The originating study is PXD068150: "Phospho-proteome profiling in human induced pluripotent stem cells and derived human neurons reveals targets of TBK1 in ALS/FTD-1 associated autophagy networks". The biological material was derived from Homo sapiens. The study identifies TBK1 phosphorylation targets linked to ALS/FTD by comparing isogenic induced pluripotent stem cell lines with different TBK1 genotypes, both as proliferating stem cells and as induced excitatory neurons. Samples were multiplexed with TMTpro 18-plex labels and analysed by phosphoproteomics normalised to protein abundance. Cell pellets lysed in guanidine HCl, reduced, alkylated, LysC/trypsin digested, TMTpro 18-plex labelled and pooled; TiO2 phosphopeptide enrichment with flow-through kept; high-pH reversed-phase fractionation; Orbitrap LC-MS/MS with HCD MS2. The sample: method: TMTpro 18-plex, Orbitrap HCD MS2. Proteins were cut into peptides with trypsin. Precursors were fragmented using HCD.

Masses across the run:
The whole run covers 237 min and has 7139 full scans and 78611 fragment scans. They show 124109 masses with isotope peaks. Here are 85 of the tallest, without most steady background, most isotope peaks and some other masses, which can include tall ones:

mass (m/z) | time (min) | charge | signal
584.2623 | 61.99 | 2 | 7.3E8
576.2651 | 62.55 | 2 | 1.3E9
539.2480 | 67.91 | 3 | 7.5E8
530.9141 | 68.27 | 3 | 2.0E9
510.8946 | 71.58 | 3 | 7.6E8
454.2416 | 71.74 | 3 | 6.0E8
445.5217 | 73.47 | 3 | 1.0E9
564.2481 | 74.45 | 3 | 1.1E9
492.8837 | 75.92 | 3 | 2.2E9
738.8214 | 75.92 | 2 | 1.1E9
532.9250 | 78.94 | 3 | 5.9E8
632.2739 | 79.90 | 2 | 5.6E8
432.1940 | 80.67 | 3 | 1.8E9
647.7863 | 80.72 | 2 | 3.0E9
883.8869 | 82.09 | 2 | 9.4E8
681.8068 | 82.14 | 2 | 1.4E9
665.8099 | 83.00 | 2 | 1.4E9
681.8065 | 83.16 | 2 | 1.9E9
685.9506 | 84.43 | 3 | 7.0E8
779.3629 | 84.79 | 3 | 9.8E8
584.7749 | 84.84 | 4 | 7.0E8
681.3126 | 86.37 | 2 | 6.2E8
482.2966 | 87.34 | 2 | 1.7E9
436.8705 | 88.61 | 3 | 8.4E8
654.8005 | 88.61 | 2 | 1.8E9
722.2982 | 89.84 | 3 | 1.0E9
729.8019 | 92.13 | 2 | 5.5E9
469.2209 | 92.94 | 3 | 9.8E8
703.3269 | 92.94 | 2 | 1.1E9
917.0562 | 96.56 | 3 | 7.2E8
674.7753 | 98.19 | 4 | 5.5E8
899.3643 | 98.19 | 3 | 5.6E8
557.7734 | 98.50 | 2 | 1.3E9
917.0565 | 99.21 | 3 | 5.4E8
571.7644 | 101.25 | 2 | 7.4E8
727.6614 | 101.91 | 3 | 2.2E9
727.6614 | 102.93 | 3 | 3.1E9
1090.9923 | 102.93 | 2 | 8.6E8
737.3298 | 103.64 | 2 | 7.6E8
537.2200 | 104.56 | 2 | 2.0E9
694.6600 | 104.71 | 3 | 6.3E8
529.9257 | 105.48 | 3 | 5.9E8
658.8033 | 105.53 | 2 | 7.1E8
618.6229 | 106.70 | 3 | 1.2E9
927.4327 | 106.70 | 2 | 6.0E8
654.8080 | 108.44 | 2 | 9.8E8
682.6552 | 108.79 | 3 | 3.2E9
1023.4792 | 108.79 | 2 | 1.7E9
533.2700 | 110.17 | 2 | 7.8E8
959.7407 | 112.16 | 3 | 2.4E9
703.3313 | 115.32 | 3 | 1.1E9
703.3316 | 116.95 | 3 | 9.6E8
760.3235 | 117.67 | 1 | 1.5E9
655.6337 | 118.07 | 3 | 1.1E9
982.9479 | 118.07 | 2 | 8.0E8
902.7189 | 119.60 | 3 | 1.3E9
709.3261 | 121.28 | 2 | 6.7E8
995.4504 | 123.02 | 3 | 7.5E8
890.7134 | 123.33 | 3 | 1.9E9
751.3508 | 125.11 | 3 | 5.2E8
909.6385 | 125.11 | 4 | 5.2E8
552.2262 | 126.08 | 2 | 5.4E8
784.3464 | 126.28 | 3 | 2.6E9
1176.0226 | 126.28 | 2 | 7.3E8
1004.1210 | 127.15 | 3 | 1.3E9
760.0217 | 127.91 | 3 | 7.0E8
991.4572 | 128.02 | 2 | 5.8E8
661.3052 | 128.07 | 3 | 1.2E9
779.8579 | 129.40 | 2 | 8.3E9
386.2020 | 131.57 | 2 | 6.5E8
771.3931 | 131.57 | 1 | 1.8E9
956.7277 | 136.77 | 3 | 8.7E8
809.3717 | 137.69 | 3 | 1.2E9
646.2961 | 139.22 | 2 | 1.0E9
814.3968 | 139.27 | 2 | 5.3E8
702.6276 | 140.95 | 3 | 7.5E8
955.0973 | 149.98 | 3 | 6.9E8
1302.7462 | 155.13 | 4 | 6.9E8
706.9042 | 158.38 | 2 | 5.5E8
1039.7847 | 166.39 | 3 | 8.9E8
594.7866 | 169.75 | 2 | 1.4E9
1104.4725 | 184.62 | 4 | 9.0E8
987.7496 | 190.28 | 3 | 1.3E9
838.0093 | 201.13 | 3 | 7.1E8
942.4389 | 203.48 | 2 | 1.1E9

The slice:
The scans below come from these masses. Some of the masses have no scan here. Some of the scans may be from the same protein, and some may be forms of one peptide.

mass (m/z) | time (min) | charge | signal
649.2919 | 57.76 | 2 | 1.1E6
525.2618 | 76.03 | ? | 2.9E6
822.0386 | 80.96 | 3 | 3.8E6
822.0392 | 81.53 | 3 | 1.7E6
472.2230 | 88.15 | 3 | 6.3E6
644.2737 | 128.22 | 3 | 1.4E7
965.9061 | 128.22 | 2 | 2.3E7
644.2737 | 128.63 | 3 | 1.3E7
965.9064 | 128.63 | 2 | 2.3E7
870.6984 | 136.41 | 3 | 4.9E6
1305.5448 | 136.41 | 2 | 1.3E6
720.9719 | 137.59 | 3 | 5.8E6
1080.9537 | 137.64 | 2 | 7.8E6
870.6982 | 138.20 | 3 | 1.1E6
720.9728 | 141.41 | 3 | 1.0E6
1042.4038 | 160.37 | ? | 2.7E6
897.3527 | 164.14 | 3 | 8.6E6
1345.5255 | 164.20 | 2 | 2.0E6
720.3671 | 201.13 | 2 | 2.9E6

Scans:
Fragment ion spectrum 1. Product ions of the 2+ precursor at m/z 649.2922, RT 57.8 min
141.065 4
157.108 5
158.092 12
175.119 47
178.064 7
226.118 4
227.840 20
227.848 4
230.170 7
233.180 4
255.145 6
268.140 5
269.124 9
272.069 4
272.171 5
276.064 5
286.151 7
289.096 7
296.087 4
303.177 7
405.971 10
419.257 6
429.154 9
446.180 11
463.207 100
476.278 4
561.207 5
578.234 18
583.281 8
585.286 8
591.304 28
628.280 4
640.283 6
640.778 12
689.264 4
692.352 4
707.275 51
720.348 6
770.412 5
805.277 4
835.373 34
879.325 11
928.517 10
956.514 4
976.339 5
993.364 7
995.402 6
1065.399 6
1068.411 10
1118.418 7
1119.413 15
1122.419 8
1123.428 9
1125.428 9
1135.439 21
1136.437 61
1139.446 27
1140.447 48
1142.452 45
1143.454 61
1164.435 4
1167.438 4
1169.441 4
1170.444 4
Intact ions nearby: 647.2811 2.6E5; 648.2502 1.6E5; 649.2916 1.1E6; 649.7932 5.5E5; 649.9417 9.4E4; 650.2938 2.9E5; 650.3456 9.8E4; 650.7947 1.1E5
Candidate: [+304.2071]-NGDEDC[+57.0215]QR, 99%
Source protein: La-related protein 1 (LARP1, Q6PKG0)
Peak identities: 157.108 is y1-H2O, 158.092 is y1-NH3, 175.119 is y1, 276.064 is internal DC[+57.0215], 286.151 is y2-NH3, 289.096 is internal C[+57.0215]Q, 303.177 is y2, 419.257 is b1, 446.180 is y3-NH3, 463.207 is y3, 476.278 is b2, 561.207 is y4-NH3, 578.234 is y4, 591.304 is b3, 640.283 is prec-H2O^2+, 640.778 is prec-NH3^2+, 689.264 is y5-H2O, 692.352 is a4, 707.275 is y5, 720.348 is b4, 805.277 is y6-NH3, 835.373 is b5, 879.325 is y7, 995.402 is b6

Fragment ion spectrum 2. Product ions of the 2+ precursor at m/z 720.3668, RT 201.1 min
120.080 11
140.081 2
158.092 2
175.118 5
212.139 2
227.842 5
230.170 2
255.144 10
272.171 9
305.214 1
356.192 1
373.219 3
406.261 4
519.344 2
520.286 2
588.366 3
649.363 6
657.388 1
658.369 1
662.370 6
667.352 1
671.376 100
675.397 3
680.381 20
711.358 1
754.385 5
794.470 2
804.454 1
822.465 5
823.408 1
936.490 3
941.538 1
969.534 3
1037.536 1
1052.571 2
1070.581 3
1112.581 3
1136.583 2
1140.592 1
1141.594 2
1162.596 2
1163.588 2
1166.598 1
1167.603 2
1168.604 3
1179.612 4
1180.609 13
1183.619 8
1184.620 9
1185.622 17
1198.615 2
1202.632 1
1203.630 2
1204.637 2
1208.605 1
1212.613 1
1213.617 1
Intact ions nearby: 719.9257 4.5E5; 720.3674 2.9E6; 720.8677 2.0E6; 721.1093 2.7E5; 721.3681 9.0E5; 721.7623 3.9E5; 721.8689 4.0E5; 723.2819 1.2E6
Candidate: [+304.2071]-TLS[+79.9663]SFFTPR, 98%
Source protein: DNA ligase 1 (LIG1, P18858)
Peak identities: 120.080 is Imm-F, 158.092 is y1-NH3, 175.118 is y1, 255.144 is y2-NH3, 272.171 is y2, 305.214 is tag ion, 356.192 is y3-NH3, 373.219 is y3, 406.261 is b1, 519.344 is b2, 520.286 is y4, 588.366 is b3-H3PO4, 667.352 is y5, 671.376 is prec-H3PO4^2+, 675.397 is b4-H3PO4, 711.358 is prec-H2O^2+, 754.385 is y6, 822.465 is b5-H3PO4, 823.408 is y7-H3PO4, 936.490 is y8-H3PO4, 969.534 is b6-H3PO4, 1070.581 is b7-H3PO4

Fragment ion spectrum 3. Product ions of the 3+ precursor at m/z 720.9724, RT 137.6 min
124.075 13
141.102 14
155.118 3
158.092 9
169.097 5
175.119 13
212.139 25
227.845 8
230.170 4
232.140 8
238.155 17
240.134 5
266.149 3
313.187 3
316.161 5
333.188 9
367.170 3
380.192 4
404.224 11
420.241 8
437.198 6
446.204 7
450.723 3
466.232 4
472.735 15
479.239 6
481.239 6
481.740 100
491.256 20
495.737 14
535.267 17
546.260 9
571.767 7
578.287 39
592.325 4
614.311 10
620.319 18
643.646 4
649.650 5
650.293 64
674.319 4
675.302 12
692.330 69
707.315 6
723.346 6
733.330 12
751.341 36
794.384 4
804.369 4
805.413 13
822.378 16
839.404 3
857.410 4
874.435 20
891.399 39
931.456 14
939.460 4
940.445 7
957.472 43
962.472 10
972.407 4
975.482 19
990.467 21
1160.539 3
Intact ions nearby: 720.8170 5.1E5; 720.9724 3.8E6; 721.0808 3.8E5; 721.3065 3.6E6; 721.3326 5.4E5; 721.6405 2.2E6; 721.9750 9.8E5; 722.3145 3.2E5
Candidate: [+304.2071]-DDDTAS[+79.9663]VTS[+79.9663]LNSSATGR, 99%
Source protein: Transcription initiation factor TFIID subunit 1 (TAF1, P21675)
Peak identities: 158.092 is y1-NH3, 175.119 is y1, 232.140 is y2, 316.161 is y3-NH3, 333.188 is y3, 404.224 is y4, 420.241 is b1, 491.256 is y5, 535.267 is b2, 578.287 is y6, 650.293 is b3, 674.319 is y7-H2O, 675.302 is y7-NH3, 692.330 is y7, 707.315 is y14-H3PO4^2+, 723.346 is a4, 733.330 is b4-H2O, 751.341 is b4, 794.384 is a5, 804.369 is b5-H2O, 805.413 is y8, 822.378 is b5, 874.435 is y9-H3PO4, 891.399 is b6-H3PO4, 972.407 is y9, 975.482 is y10-H3PO4, 990.467 is b7-H3PO4

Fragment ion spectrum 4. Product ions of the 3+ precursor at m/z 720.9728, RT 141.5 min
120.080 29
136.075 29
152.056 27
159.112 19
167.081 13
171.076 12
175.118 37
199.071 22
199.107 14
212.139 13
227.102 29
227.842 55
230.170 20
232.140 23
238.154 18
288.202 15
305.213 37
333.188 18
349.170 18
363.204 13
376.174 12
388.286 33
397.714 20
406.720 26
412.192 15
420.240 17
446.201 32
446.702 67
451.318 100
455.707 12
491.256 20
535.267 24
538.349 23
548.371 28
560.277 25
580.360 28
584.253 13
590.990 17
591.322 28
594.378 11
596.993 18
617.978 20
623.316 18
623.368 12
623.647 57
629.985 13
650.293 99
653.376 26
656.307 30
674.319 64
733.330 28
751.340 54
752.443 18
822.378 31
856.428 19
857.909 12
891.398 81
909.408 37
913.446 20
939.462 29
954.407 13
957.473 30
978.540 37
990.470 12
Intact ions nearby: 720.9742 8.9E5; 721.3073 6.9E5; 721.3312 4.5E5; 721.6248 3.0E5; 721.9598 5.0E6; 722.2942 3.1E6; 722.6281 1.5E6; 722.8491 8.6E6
Same precursor as scan 3, but 4 min later. A modification may sit on another residue here, which would move the fragments between the two sites. The peaks in common include that scan's b2, b3, b4, b5, y1, y2, y3 and y5.
Candidate: [+304.2071]-DDDTASVTS[+79.9663]LNS[+79.9663]SATGR, 80% / [+304.2071]-DDDTASVT[+79.9663]SLNS[+79.9663]SATGR, 15%
Source protein: Transcription initiation factor TFIID subunit 1 (TAF1, P21675)
Peak identities for the leading candidate: 175.118 is y1, 232.140 is y2, 305.213 is tag ion, 333.188 is y3, 420.240 is b1, 491.256 is y5, 535.267 is b2, 560.277 is y6-H3PO4, 650.293 is b3, 674.319 is y7-H3PO4, 733.330 is b4-H2O, 751.340 is b4, 822.378 is b5, 891.398 is b6-H2O, 909.408 is b6, 954.407 is y9-H3PO4, 990.470 is b7-H2O

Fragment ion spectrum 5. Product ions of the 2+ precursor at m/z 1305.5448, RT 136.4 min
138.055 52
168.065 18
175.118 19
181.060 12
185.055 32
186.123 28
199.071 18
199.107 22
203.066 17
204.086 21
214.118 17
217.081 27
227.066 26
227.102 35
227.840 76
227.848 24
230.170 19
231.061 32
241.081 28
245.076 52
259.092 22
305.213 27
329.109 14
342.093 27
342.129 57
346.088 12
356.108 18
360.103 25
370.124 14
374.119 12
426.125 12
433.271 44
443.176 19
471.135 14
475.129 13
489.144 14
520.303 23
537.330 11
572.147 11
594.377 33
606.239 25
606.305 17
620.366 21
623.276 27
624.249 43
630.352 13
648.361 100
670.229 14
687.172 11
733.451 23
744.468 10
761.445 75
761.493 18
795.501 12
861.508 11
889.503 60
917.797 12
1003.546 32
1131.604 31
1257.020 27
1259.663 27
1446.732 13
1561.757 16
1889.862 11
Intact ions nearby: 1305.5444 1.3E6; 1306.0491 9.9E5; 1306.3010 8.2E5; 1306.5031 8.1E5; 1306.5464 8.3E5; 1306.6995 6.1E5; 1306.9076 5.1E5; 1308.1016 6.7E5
Candidate: [+304.2071]-QSQIQNQQGEDS[+79.9663]GSDPEDTY, 55% / [+304.2071]-QSQIQNQQGEDSGS[+79.9663]DPEDTY, 30%
Source protein: DNA ligase 1 (LIG1, P18858)
Peak identities for the leading candidate: 305.213 is tag ion, 342.129 is internal DPE, 433.271 is b1, 443.176 is internal PEDT, 520.303 is b2, 606.239 is y5-H2O, 620.366 is a3, 624.249 is y5, 630.352 is b3-H2O, 648.361 is b3, 733.451 is a4, 761.445 is b4, 861.508 is a5, 889.503 is b5, 1003.546 is b6, 1131.604 is b7, 1259.663 is b8

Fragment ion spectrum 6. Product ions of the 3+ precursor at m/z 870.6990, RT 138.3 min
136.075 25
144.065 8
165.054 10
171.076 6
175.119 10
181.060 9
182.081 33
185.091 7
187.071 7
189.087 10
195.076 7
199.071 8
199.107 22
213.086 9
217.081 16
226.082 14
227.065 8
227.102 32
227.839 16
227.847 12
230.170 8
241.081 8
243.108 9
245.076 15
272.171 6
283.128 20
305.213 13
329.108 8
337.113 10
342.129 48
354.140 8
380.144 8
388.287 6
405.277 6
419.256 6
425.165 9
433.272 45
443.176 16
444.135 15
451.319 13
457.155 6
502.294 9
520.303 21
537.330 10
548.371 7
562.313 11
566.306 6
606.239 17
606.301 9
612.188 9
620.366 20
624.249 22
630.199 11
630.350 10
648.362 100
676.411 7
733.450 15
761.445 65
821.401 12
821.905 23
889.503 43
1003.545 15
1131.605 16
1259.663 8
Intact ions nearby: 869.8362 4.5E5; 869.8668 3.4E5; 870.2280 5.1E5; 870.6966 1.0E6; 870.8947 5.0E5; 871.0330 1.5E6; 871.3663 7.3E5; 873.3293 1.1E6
Candidate: [+304.2071]-QSQIQNQQGEDSGS[+79.9663]DPEDTY, 50% / [+304.2071]-QSQIQNQQGEDS[+79.9663]GSDPEDTY, 45%
Source protein: DNA ligase 1 (LIG1, P18858)
Peak identities for the leading candidate: 136.075 is Imm-Y, 182.081 is y1, 185.091 is internal DP-CO, 187.071 is internal GE, 189.087 is internal DT-CO, 199.071 is internal DT-H2O, 199.107 is internal PE-CO, 213.086 is internal DP, 217.081 is internal DT, 227.065 is internal ED-H2O, 227.102 is internal PE, 243.108 is internal QN, 245.076 is internal ED, 283.128 is y2, 305.213 is tag ion, 342.129 is internal DPE, 380.144 is y3-H2O, 405.277 is a1, 433.272 is b1, 443.176 is internal PEDT, 457.155 is internal DPED, 502.294 is b2-H2O, 520.303 is b2, 606.239 is y5-H2O, 620.366 is a3, 624.249 is y5, 630.350 is b3-H2O, 648.362 is b3, 733.450 is a4, 761.445 is b4, 889.503 is b5, 1003.545 is b6, 1131.605 is b7, 1259.663 is b8

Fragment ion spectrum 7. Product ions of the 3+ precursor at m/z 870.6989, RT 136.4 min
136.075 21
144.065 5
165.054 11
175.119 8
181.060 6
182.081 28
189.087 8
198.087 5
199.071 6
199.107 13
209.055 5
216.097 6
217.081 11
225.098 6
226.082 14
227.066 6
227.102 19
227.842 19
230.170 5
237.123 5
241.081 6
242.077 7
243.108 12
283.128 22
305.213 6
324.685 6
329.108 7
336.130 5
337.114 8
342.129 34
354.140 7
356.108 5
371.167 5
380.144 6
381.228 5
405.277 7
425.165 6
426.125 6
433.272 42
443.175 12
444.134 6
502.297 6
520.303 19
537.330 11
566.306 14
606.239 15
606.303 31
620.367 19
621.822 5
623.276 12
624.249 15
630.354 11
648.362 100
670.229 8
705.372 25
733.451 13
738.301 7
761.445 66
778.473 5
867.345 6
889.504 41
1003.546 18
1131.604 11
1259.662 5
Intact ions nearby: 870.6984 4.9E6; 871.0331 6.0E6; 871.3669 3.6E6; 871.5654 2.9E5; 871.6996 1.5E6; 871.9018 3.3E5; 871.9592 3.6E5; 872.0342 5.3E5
Candidate: [+304.2071]-QSQIQNQQGEDSGS[+79.9663]DPEDTY, 50% / [+304.2071]-QSQIQNQQGEDS[+79.9663]GSDPEDTY, 45%
Source protein: DNA ligase 1 (LIG1, P18858)
Peak identities for the leading candidate: 136.075 is Imm-Y, 182.081 is y1, 189.087 is internal DT-CO, 198.087 is internal SQ-H2O, 199.071 is internal DT-H2O, 199.107 is internal PE-CO, 216.097 is internal SQ, 217.081 is internal DT, 227.102 is internal PE, 243.108 is internal QN, 283.128 is y2, 305.213 is tag ion, 342.129 is internal DPE, 371.167 is internal QNQ, 380.144 is y3-H2O, 405.277 is a1, 433.272 is b1, 443.175 is internal PEDT, 502.297 is b2-H2O, 520.303 is b2, 606.239 is y5-H2O, 620.367 is a3, 624.249 is y5, 630.354 is b3-H2O, 648.362 is b3, 733.451 is a4, 761.445 is b4, 889.504 is b5, 1003.546 is b6, 1131.604 is b7, 1259.662 is b8

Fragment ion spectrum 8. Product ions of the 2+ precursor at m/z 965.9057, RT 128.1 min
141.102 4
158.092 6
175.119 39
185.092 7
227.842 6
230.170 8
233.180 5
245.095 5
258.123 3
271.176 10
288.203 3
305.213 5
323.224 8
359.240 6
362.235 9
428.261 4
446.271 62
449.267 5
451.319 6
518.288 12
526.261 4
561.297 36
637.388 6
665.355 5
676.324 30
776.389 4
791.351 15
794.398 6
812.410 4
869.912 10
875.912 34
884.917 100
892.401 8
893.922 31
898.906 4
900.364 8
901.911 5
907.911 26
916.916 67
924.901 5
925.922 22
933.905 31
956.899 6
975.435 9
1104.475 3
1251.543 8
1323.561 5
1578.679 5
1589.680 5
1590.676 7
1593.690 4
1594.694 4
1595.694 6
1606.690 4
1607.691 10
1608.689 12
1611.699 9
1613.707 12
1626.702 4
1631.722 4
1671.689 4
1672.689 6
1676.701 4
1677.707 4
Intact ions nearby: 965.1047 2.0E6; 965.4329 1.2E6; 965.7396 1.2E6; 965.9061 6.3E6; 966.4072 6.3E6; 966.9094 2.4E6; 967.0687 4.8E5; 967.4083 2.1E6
Candidate: [+304.2071]-GSS[+79.9663]FEM[+15.9949]TDDDSAIR, 95%
Source protein: ATP-dependent RNA helicase DHX30 (DHX30, Q7L2E3)
Peak identities: 158.092 is y1-NH3, 175.119 is y1, 271.176 is y2-NH3, 288.203 is y2, 305.213 is tag ion, 359.240 is y3, 362.235 is b1, 428.261 is y4-H2O, 446.271 is y4, 449.267 is b2, 518.288 is b3-H3PO4, 561.297 is y5, 665.355 is b4-H3PO4, 676.324 is y6, 791.351 is y7, 794.398 is b5-H3PO4, 892.401 is y8, 916.916 is prec-H3PO4^2+, 933.905 is prec-CH4SO^2+, 956.899 is prec-H2O^2+, 975.435 is y9-CH4SO, 1104.475 is y10-CH4SO, 1251.543 is y11-CH4SO

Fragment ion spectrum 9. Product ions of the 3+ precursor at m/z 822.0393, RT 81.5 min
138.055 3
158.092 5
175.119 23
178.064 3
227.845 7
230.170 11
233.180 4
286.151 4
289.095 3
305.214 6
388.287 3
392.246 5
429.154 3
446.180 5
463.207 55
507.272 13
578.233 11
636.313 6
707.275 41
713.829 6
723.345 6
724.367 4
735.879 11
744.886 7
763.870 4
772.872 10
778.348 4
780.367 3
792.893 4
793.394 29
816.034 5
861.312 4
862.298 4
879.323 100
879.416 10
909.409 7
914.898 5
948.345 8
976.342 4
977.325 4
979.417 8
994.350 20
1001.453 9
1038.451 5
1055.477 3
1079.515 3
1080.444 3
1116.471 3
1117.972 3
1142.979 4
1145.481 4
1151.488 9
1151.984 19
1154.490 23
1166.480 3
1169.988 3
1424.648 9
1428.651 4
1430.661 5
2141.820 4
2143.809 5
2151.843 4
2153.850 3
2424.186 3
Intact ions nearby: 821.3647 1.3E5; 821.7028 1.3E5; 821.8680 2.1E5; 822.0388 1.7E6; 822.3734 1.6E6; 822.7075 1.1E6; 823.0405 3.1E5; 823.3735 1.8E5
Against scan 1, the neutral mass is about 1166.53 Da heavier. The peaks in common include scan 1's y1, y3, y4, y5 and y7.
Candidate: [+304.2071]-SDESGEEK[+304.2071]N[+0.9840]GDEDC[+57.0215]QR, 99%
Source protein: La-related protein 1 (LARP1, Q6PKG0)
Peak identities: 158.092 is y1-NH3, 175.119 is y1, 286.151 is y2-NH3, 289.095 is internal C[+57.0215]Q, 305.214 is tag ion, 392.246 is b1, 446.180 is y3-NH3, 463.207 is y3, 507.272 is b2, 578.233 is y4, 636.313 is b3, 707.275 is y5, 713.829 is y9^2+, 723.345 is b4, 735.879 is b8^2+, 778.348 is y10^2+, 780.367 is b5, 793.394 is b9^2+, 816.034 is prec-H2O^3+, 861.312 is y7-H2O, 862.298 is y7-NH3, 879.323 is y7, 879.416 is b11^2+, 909.409 is b6, 914.898 is y13^2+, 976.342 is y8-H2O, 977.325 is y8-NH3, 979.417 is y14^2+, 994.350 is y8, 1001.453 is b13^2+, 1038.451 is b7

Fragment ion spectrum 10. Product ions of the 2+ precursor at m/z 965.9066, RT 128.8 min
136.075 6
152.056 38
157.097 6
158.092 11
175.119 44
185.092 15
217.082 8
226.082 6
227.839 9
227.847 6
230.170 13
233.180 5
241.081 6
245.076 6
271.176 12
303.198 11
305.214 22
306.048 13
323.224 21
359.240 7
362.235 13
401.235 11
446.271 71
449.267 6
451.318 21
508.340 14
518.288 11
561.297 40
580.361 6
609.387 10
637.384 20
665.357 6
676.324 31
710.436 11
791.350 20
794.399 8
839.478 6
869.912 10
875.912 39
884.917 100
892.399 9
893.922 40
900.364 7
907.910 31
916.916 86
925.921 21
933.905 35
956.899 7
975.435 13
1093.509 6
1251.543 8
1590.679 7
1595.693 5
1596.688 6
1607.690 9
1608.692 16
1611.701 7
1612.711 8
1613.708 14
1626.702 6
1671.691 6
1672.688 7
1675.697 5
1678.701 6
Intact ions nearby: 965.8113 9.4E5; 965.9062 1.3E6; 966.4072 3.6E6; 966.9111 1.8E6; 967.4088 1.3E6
The same precursor as scan 8. The peaks in common include scan 8's b2, y1, y3, y4, y5, y6, y7 and y8.
Candidate: [+304.2071]-GSS[+79.9663]FEM[+15.9949]TDDDSAIR, 98%
Source protein: ATP-dependent RNA helicase DHX30 (DHX30, Q7L2E3)
Peak identities: 158.092 is y1-NH3, 175.119 is y1, 271.176 is y2-NH3, 305.214 is tag ion, 359.240 is y3, 362.235 is b1, 446.271 is y4, 449.267 is b2, 518.288 is b3-H3PO4, 561.297 is y5, 665.357 is b4-H3PO4, 676.324 is y6, 791.350 is y7, 794.399 is b5-H3PO4, 892.399 is y8, 916.916 is prec-H3PO4^2+, 933.905 is prec-CH4SO^2+, 956.899 is prec-H2O^2+, 975.435 is y9-CH4SO, 1251.543 is y11-CH4SO

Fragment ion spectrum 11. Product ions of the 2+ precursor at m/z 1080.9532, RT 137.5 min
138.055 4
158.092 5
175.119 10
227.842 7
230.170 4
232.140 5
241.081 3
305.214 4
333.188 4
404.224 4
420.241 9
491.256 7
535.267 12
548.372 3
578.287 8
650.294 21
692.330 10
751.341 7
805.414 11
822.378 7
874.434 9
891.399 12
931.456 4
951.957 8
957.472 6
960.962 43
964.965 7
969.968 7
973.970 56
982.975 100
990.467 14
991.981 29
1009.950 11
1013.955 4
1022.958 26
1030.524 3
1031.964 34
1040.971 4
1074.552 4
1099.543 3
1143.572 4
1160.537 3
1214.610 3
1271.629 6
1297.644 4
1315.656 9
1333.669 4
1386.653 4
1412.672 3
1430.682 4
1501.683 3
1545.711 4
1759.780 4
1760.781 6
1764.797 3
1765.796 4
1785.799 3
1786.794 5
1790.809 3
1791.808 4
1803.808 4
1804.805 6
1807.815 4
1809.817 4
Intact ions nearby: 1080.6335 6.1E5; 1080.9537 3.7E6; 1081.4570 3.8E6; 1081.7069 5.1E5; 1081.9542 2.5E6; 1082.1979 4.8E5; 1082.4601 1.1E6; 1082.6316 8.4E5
Same neutral mass as scan 3, at another charge and at about the same time. The peaks in common include scan 3's y1, y2, y3, y4, y5, y6, y7 and y8.
Candidate: [+304.2071]-DDDTAS[+79.9663]VTS[+79.9663]LNSSATGR, 95%
Source protein: Transcription initiation factor TFIID subunit 1 (TAF1, P21675)
Peak identities: 158.092 is y1-NH3, 175.119 is y1, 232.140 is y2, 305.214 is tag ion, 333.188 is y3, 404.224 is y4, 420.241 is b1, 491.256 is y5, 535.267 is b2, 578.287 is y6, 650.294 is b3, 692.330 is y7, 751.341 is b4, 805.414 is y8, 822.378 is b5, 874.434 is y9-H3PO4, 891.399 is b6-H3PO4, 990.467 is b7-H3PO4, 1031.964 is prec-H3PO4^2+, 1074.552 is y11-H3PO4

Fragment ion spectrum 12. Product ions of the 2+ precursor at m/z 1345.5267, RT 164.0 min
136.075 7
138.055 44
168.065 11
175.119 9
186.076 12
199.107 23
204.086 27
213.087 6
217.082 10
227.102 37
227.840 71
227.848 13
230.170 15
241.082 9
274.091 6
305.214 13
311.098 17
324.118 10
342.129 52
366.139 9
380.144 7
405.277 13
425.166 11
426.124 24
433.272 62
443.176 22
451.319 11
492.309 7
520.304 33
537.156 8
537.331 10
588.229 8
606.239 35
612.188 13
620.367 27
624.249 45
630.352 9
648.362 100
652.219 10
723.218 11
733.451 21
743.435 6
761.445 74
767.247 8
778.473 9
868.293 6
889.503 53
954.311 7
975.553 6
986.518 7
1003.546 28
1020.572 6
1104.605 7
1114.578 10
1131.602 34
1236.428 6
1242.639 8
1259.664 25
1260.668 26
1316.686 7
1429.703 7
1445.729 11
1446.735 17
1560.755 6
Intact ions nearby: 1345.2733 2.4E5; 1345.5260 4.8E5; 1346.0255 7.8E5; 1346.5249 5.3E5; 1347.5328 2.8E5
Candidate: [+304.2071]-QSQIQNQQGEDS[+79.9663]GS[+79.9663]DPEDTY, 95%
Source protein: DNA ligase 1 (LIG1, P18858)
Peak identities: 136.075 is Imm-Y, 199.107 is internal PE-CO, 213.087 is internal DP, 217.082 is internal DT, 227.102 is internal PE, 305.214 is tag ion, 324.118 is internal DPE-H2O, 342.129 is internal DPE, 380.144 is y3-H2O, 405.277 is a1, 433.272 is b1, 443.176 is internal PEDT, 492.309 is a2, 520.304 is b2, 606.239 is y5-H2O, 620.367 is a3, 624.249 is y5, 630.352 is b3-H2O, 648.362 is b3, 733.451 is a4, 743.435 is b4-H2O, 761.445 is b4, 889.503 is b5, 975.553 is a6, 986.518 is b6-NH3, 1003.546 is b6, 1114.578 is b7-NH3, 1131.602 is b7, 1242.639 is b8-NH3, 1259.664 is b8, 1260.668 is b8 isotope, 1316.686 is b9, 1445.729 is b10, 1446.735 is b10 isotope, 1560.755 is b11

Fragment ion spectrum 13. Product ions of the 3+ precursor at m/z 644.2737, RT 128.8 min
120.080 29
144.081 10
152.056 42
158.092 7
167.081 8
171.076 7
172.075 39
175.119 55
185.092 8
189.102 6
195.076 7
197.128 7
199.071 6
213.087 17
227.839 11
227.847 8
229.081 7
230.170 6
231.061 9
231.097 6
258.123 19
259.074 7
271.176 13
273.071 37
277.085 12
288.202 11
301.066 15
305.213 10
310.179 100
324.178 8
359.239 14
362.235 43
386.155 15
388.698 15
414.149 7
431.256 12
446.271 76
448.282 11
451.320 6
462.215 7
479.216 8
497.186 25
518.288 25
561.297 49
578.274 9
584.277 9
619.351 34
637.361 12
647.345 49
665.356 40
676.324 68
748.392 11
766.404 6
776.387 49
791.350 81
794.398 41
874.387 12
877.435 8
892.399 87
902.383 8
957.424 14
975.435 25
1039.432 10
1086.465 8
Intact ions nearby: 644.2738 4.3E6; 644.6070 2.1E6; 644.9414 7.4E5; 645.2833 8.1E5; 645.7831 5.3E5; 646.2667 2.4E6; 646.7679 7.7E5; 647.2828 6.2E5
The same neutral mass as scan 10, in a different charge state and at about the same time. A modification may sit on another residue here, which would move the fragments between the two sites. Recurring here: that scan's b1, y1, y3, y4, y5, y6, y7 and y8.
Candidate: [+304.2071]-GS[+79.9663]SFEM[+15.9949]TDDDSAIR, 50% / [+304.2071]-GSS[+79.9663]FEM[+15.9949]TDDDSAIR, 50%
Source protein: ATP-dependent RNA helicase DHX30 (DHX30, Q7L2E3)
Peak identities for the leading candidate: 120.080 is Imm-F, 158.092 is y1-NH3, 175.119 is y1, 231.061 is internal DD, 259.074 is internal EM[+15.9949]-H2O, 271.176 is y2-NH3, 277.085 is internal EM[+15.9949], 288.202 is y2, 305.213 is tag ion, 359.239 is y3, 362.235 is b1, 431.256 is b2-H3PO4, 446.271 is y4, 518.288 is b3-H3PO4, 561.297 is y5, 665.356 is b4-H3PO4, 676.324 is y6, 791.350 is y7, 794.398 is b5-H3PO4, 874.387 is y8-H2O, 892.399 is y8, 975.435 is y9-CH4SO

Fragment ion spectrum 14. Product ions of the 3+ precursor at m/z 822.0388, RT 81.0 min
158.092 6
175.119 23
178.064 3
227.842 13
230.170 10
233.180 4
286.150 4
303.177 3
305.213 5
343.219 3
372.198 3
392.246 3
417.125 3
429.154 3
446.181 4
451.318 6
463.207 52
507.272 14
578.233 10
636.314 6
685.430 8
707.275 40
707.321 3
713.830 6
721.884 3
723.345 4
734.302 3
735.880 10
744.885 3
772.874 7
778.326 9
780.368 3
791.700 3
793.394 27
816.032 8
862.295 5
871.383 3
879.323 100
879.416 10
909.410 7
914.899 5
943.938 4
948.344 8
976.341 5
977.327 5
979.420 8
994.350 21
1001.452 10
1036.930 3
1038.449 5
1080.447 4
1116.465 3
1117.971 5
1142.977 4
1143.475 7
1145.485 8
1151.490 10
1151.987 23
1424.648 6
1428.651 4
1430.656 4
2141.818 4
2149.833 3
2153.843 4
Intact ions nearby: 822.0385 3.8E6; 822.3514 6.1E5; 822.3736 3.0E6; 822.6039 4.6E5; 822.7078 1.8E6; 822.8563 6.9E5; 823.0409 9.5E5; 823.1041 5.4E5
The same precursor as scan 9. Recurring here: that scan's y3, y4, y5, y7, y8, y9^2+, y13^2+ and y14^2+.
Candidate: [+304.2071]-SDESGEEK[+304.2071]N[+0.9840]GDEDC[+57.0215]QR, 99%
Source protein: La-related protein 1 (LARP1, Q6PKG0)
Peak identities: 158.092 is y1-NH3, 175.119 is y1, 286.150 is y2-NH3, 303.177 is y2, 305.213 is tag ion, 392.246 is b1, 417.125 is internal N[+0.9840]GDE, 446.181 is y3-NH3, 463.207 is y3, 507.272 is b2, 578.233 is y4, 636.314 is b3, 707.275 is y5, 713.830 is y9^2+, 723.345 is b4, 735.880 is b8^2+, 780.368 is b5, 793.394 is b9^2+, 816.032 is prec-H2O^3+, 862.295 is y7-NH3, 871.383 is y12^2+, 879.323 is y7, 879.416 is b11^2+, 909.410 is b6, 914.899 is y13^2+, 943.938 is b12^2+, 976.341 is y8-H2O, 977.327 is y8-NH3, 979.420 is y14^2+, 994.350 is y8, 1001.452 is b13^2+, 1036.930 is y15^2+, 1038.449 is b7

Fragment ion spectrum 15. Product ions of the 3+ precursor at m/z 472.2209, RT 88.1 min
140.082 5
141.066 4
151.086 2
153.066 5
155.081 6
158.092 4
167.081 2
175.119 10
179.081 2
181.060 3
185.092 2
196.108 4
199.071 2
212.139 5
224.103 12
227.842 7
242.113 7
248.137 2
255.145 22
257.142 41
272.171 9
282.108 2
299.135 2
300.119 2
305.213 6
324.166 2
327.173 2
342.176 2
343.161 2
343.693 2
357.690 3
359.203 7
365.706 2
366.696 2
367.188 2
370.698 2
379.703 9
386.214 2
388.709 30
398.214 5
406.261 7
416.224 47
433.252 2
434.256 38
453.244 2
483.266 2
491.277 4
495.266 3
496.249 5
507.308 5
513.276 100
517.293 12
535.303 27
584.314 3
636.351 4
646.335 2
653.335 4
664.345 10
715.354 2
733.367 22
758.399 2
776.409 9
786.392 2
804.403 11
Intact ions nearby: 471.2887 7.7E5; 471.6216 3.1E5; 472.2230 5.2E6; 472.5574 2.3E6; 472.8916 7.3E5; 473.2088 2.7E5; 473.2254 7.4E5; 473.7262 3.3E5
Candidate: [+304.2071]-ETES[+79.9663]APGSPR, 99%
Source protein: La-related protein 1 (LARP1, Q6PKG0)
Peak identities: 155.081 is internal PG, 158.092 is y1-NH3, 167.081 is internal SP-H2O, 175.119 is y1, 185.092 is internal SP, 224.103 is internal PGS-H2O, 242.113 is internal PGS, 248.137 is y5-H2O^2+, 255.145 is y2-NH3, 257.142 is y5^2+, 272.171 is y2, 305.213 is tag ion, 327.173 is y7-H3PO4^2+, 342.176 is y3-NH3, 359.203 is y3, 398.214 is y4-H2O, 406.261 is a1, 416.224 is y4, 434.256 is b1, 495.266 is y5-H2O, 496.249 is y5-NH3, 507.308 is a2, 513.276 is y5, 517.293 is b2-H2O, 535.303 is b2, 584.314 is y6, 636.351 is a3, 646.335 is b3-H2O, 653.335 is y7-H3PO4, 664.345 is b3, 733.367 is b4-H3PO4, 804.403 is b5-H3PO4

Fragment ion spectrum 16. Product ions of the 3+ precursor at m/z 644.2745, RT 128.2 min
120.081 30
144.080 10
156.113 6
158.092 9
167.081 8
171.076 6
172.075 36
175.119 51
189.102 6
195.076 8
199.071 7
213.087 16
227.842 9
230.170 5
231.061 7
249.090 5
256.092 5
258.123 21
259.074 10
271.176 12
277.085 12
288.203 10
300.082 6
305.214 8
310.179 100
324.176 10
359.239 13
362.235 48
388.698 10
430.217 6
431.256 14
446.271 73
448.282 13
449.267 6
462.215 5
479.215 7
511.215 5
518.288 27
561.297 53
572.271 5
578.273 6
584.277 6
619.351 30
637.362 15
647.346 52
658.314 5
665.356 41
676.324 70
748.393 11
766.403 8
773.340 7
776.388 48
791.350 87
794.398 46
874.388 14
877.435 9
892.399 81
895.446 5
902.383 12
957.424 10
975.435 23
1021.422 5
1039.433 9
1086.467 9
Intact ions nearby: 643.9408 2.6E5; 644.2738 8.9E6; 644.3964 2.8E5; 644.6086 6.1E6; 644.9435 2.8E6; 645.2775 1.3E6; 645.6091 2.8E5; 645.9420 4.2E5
The same neutral mass as scan 10, at another charge. Shared peaks include that scan's b2, y1, y3, y4, y5, y6, y7 and y8.
Candidate: [+304.2071]-GSS[+79.9663]FEM[+15.9949]TDDDSAIR, 95% / [+304.2071]-GS[+79.9663]SFEM[+15.9949]TDDDSAIR, 5%
Source protein: ATP-dependent RNA helicase DHX30 (DHX30, Q7L2E3)
Peak identities for the leading candidate: 120.081 is Imm-F, 158.092 is y1-NH3, 175.119 is y1, 231.061 is internal DD, 249.090 is internal M[+15.9949]T, 259.074 is internal EM[+15.9949]-H2O, 271.176 is y2-NH3, 277.085 is internal EM[+15.9949], 288.203 is y2, 305.214 is tag ion, 359.239 is y3, 362.235 is b1, 431.256 is b2-H2O, 446.271 is y4, 449.267 is b2, 511.215 is y9-H2O^2+, 518.288 is b3-H3PO4, 561.297 is y5, 658.314 is y6-H2O, 665.356 is b4-H3PO4, 676.324 is y6, 773.340 is y7-H2O, 791.350 is y7, 794.398 is b5-H3PO4, 874.388 is y8-H2O, 892.399 is y8, 975.435 is y9-CH4SO

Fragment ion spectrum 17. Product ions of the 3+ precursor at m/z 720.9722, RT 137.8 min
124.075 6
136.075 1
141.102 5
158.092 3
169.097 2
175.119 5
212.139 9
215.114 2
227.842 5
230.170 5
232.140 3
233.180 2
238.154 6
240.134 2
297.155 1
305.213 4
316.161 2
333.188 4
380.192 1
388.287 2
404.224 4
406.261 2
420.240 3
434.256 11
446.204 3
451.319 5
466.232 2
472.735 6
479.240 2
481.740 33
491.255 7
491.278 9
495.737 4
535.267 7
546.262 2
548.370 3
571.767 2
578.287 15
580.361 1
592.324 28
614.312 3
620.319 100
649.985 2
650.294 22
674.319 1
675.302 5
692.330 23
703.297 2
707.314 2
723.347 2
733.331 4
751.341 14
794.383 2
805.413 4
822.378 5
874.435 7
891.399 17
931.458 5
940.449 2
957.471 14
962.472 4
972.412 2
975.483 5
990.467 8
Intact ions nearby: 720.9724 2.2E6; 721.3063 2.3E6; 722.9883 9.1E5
The same precursor as scan 3 and at about the same time. The peaks in common include scan 3's y2, y3, y4, y5, y6, y7, y8 and y9.
Candidate: [+304.2071]-DDDTAS[+79.9663]VTS[+79.9663]LNSSATGR, 98%
Source protein: Transcription initiation factor TFIID subunit 1 (TAF1, P21675)
Peak identities: 158.092 is y1-NH3, 175.119 is y1, 215.114 is y2-NH3, 232.140 is y2, 305.213 is tag ion, 316.161 is y3-NH3, 333.188 is y3, 404.224 is y4, 420.240 is b1, 491.255 is y5, 535.267 is b2, 578.287 is y6, 650.294 is b3, 674.319 is y7-H2O, 675.302 is y7-NH3, 692.330 is y7, 707.314 is y14-H3PO4^2+, 723.347 is a4, 733.331 is b4-H2O, 751.341 is b4, 794.383 is a5, 805.413 is y8, 822.378 is b5, 874.435 is y9-H3PO4, 891.399 is b6-H3PO4, 972.412 is y9, 975.483 is y10-H3PO4, 990.467 is b7-H3PO4

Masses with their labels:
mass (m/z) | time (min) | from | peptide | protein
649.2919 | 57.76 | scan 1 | [+304.2071]-NGDEDC[+57.0215]QR | LARP1
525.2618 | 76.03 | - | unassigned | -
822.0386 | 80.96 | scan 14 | [+304.2071]-SDESGEEK[+304.2071]N[+0.9840]GDEDC[+57.0215]QR | LARP1
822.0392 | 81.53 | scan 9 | [+304.2071]-SDESGEEK[+304.2071]N[+0.9840]GDEDC[+57.0215]QR | LARP1
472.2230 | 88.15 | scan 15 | [+304.2071]-ETES[+79.9663]APGSPR | LARP1
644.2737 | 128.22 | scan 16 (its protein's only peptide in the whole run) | [+304.2071]-GSS[+79.9663]FEM[+15.9949]TDDDSAIR (site uncertain) | DHX30 (rests on one peptide)
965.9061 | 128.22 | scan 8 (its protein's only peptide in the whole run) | [+304.2071]-GSS[+79.9663]FEM[+15.9949]TDDDSAIR | DHX30 (rests on one peptide)
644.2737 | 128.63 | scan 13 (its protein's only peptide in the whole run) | [+304.2071]-GS[+79.9663]SFEM[+15.9949]TDDDSAIR (site uncertain) | DHX30 (rests on one peptide)
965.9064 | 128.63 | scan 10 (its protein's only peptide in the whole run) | [+304.2071]-GSS[+79.9663]FEM[+15.9949]TDDDSAIR | DHX30 (rests on one peptide)
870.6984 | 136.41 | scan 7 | [+304.2071]-QSQIQNQQGEDSGS[+79.9663]DPEDTY (site uncertain) | LIG1
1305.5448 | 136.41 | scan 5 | [+304.2071]-QSQIQNQQGEDS[+79.9663]GSDPEDTY (site uncertain) | LIG1
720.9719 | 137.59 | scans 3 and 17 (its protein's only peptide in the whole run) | [+304.2071]-DDDTAS[+79.9663]VTS[+79.9663]LNSSATGR | TAF1 (rests on one peptide)
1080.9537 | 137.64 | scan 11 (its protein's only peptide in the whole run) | [+304.2071]-DDDTAS[+79.9663]VTS[+79.9663]LNSSATGR | TAF1 (rests on one peptide)
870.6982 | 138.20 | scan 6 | [+304.2071]-QSQIQNQQGEDSGS[+79.9663]DPEDTY (site uncertain) | LIG1
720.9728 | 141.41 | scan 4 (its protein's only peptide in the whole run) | [+304.2071]-DDDTASVTS[+79.9663]LNS[+79.9663]SATGR (site uncertain) | TAF1 (rests on one peptide)
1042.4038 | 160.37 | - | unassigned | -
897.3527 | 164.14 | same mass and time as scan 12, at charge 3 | [+304.2071]-QSQIQNQQGEDS[+79.9663]GS[+79.9663]DPEDTY | LIG1
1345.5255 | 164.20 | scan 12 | [+304.2071]-QSQIQNQQGEDS[+79.9663]GS[+79.9663]DPEDTY | LIG1
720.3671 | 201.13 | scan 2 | [+304.2071]-TLS[+79.9663]SFFTPR | LIG1

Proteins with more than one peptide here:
- Scans 1, 9, 14 and 15: 3 peptides of La-related protein 1 (LARP1, Q6PKG0). These scans cover residues 225-240 and 514-523 of its 1096 residues.
- Scans 2, 5, 6, 7 and 12: 2 peptides of DNA ligase 1 (LIG1, P18858). These scans cover residues 227-235 and 900-919 of its 919 residues.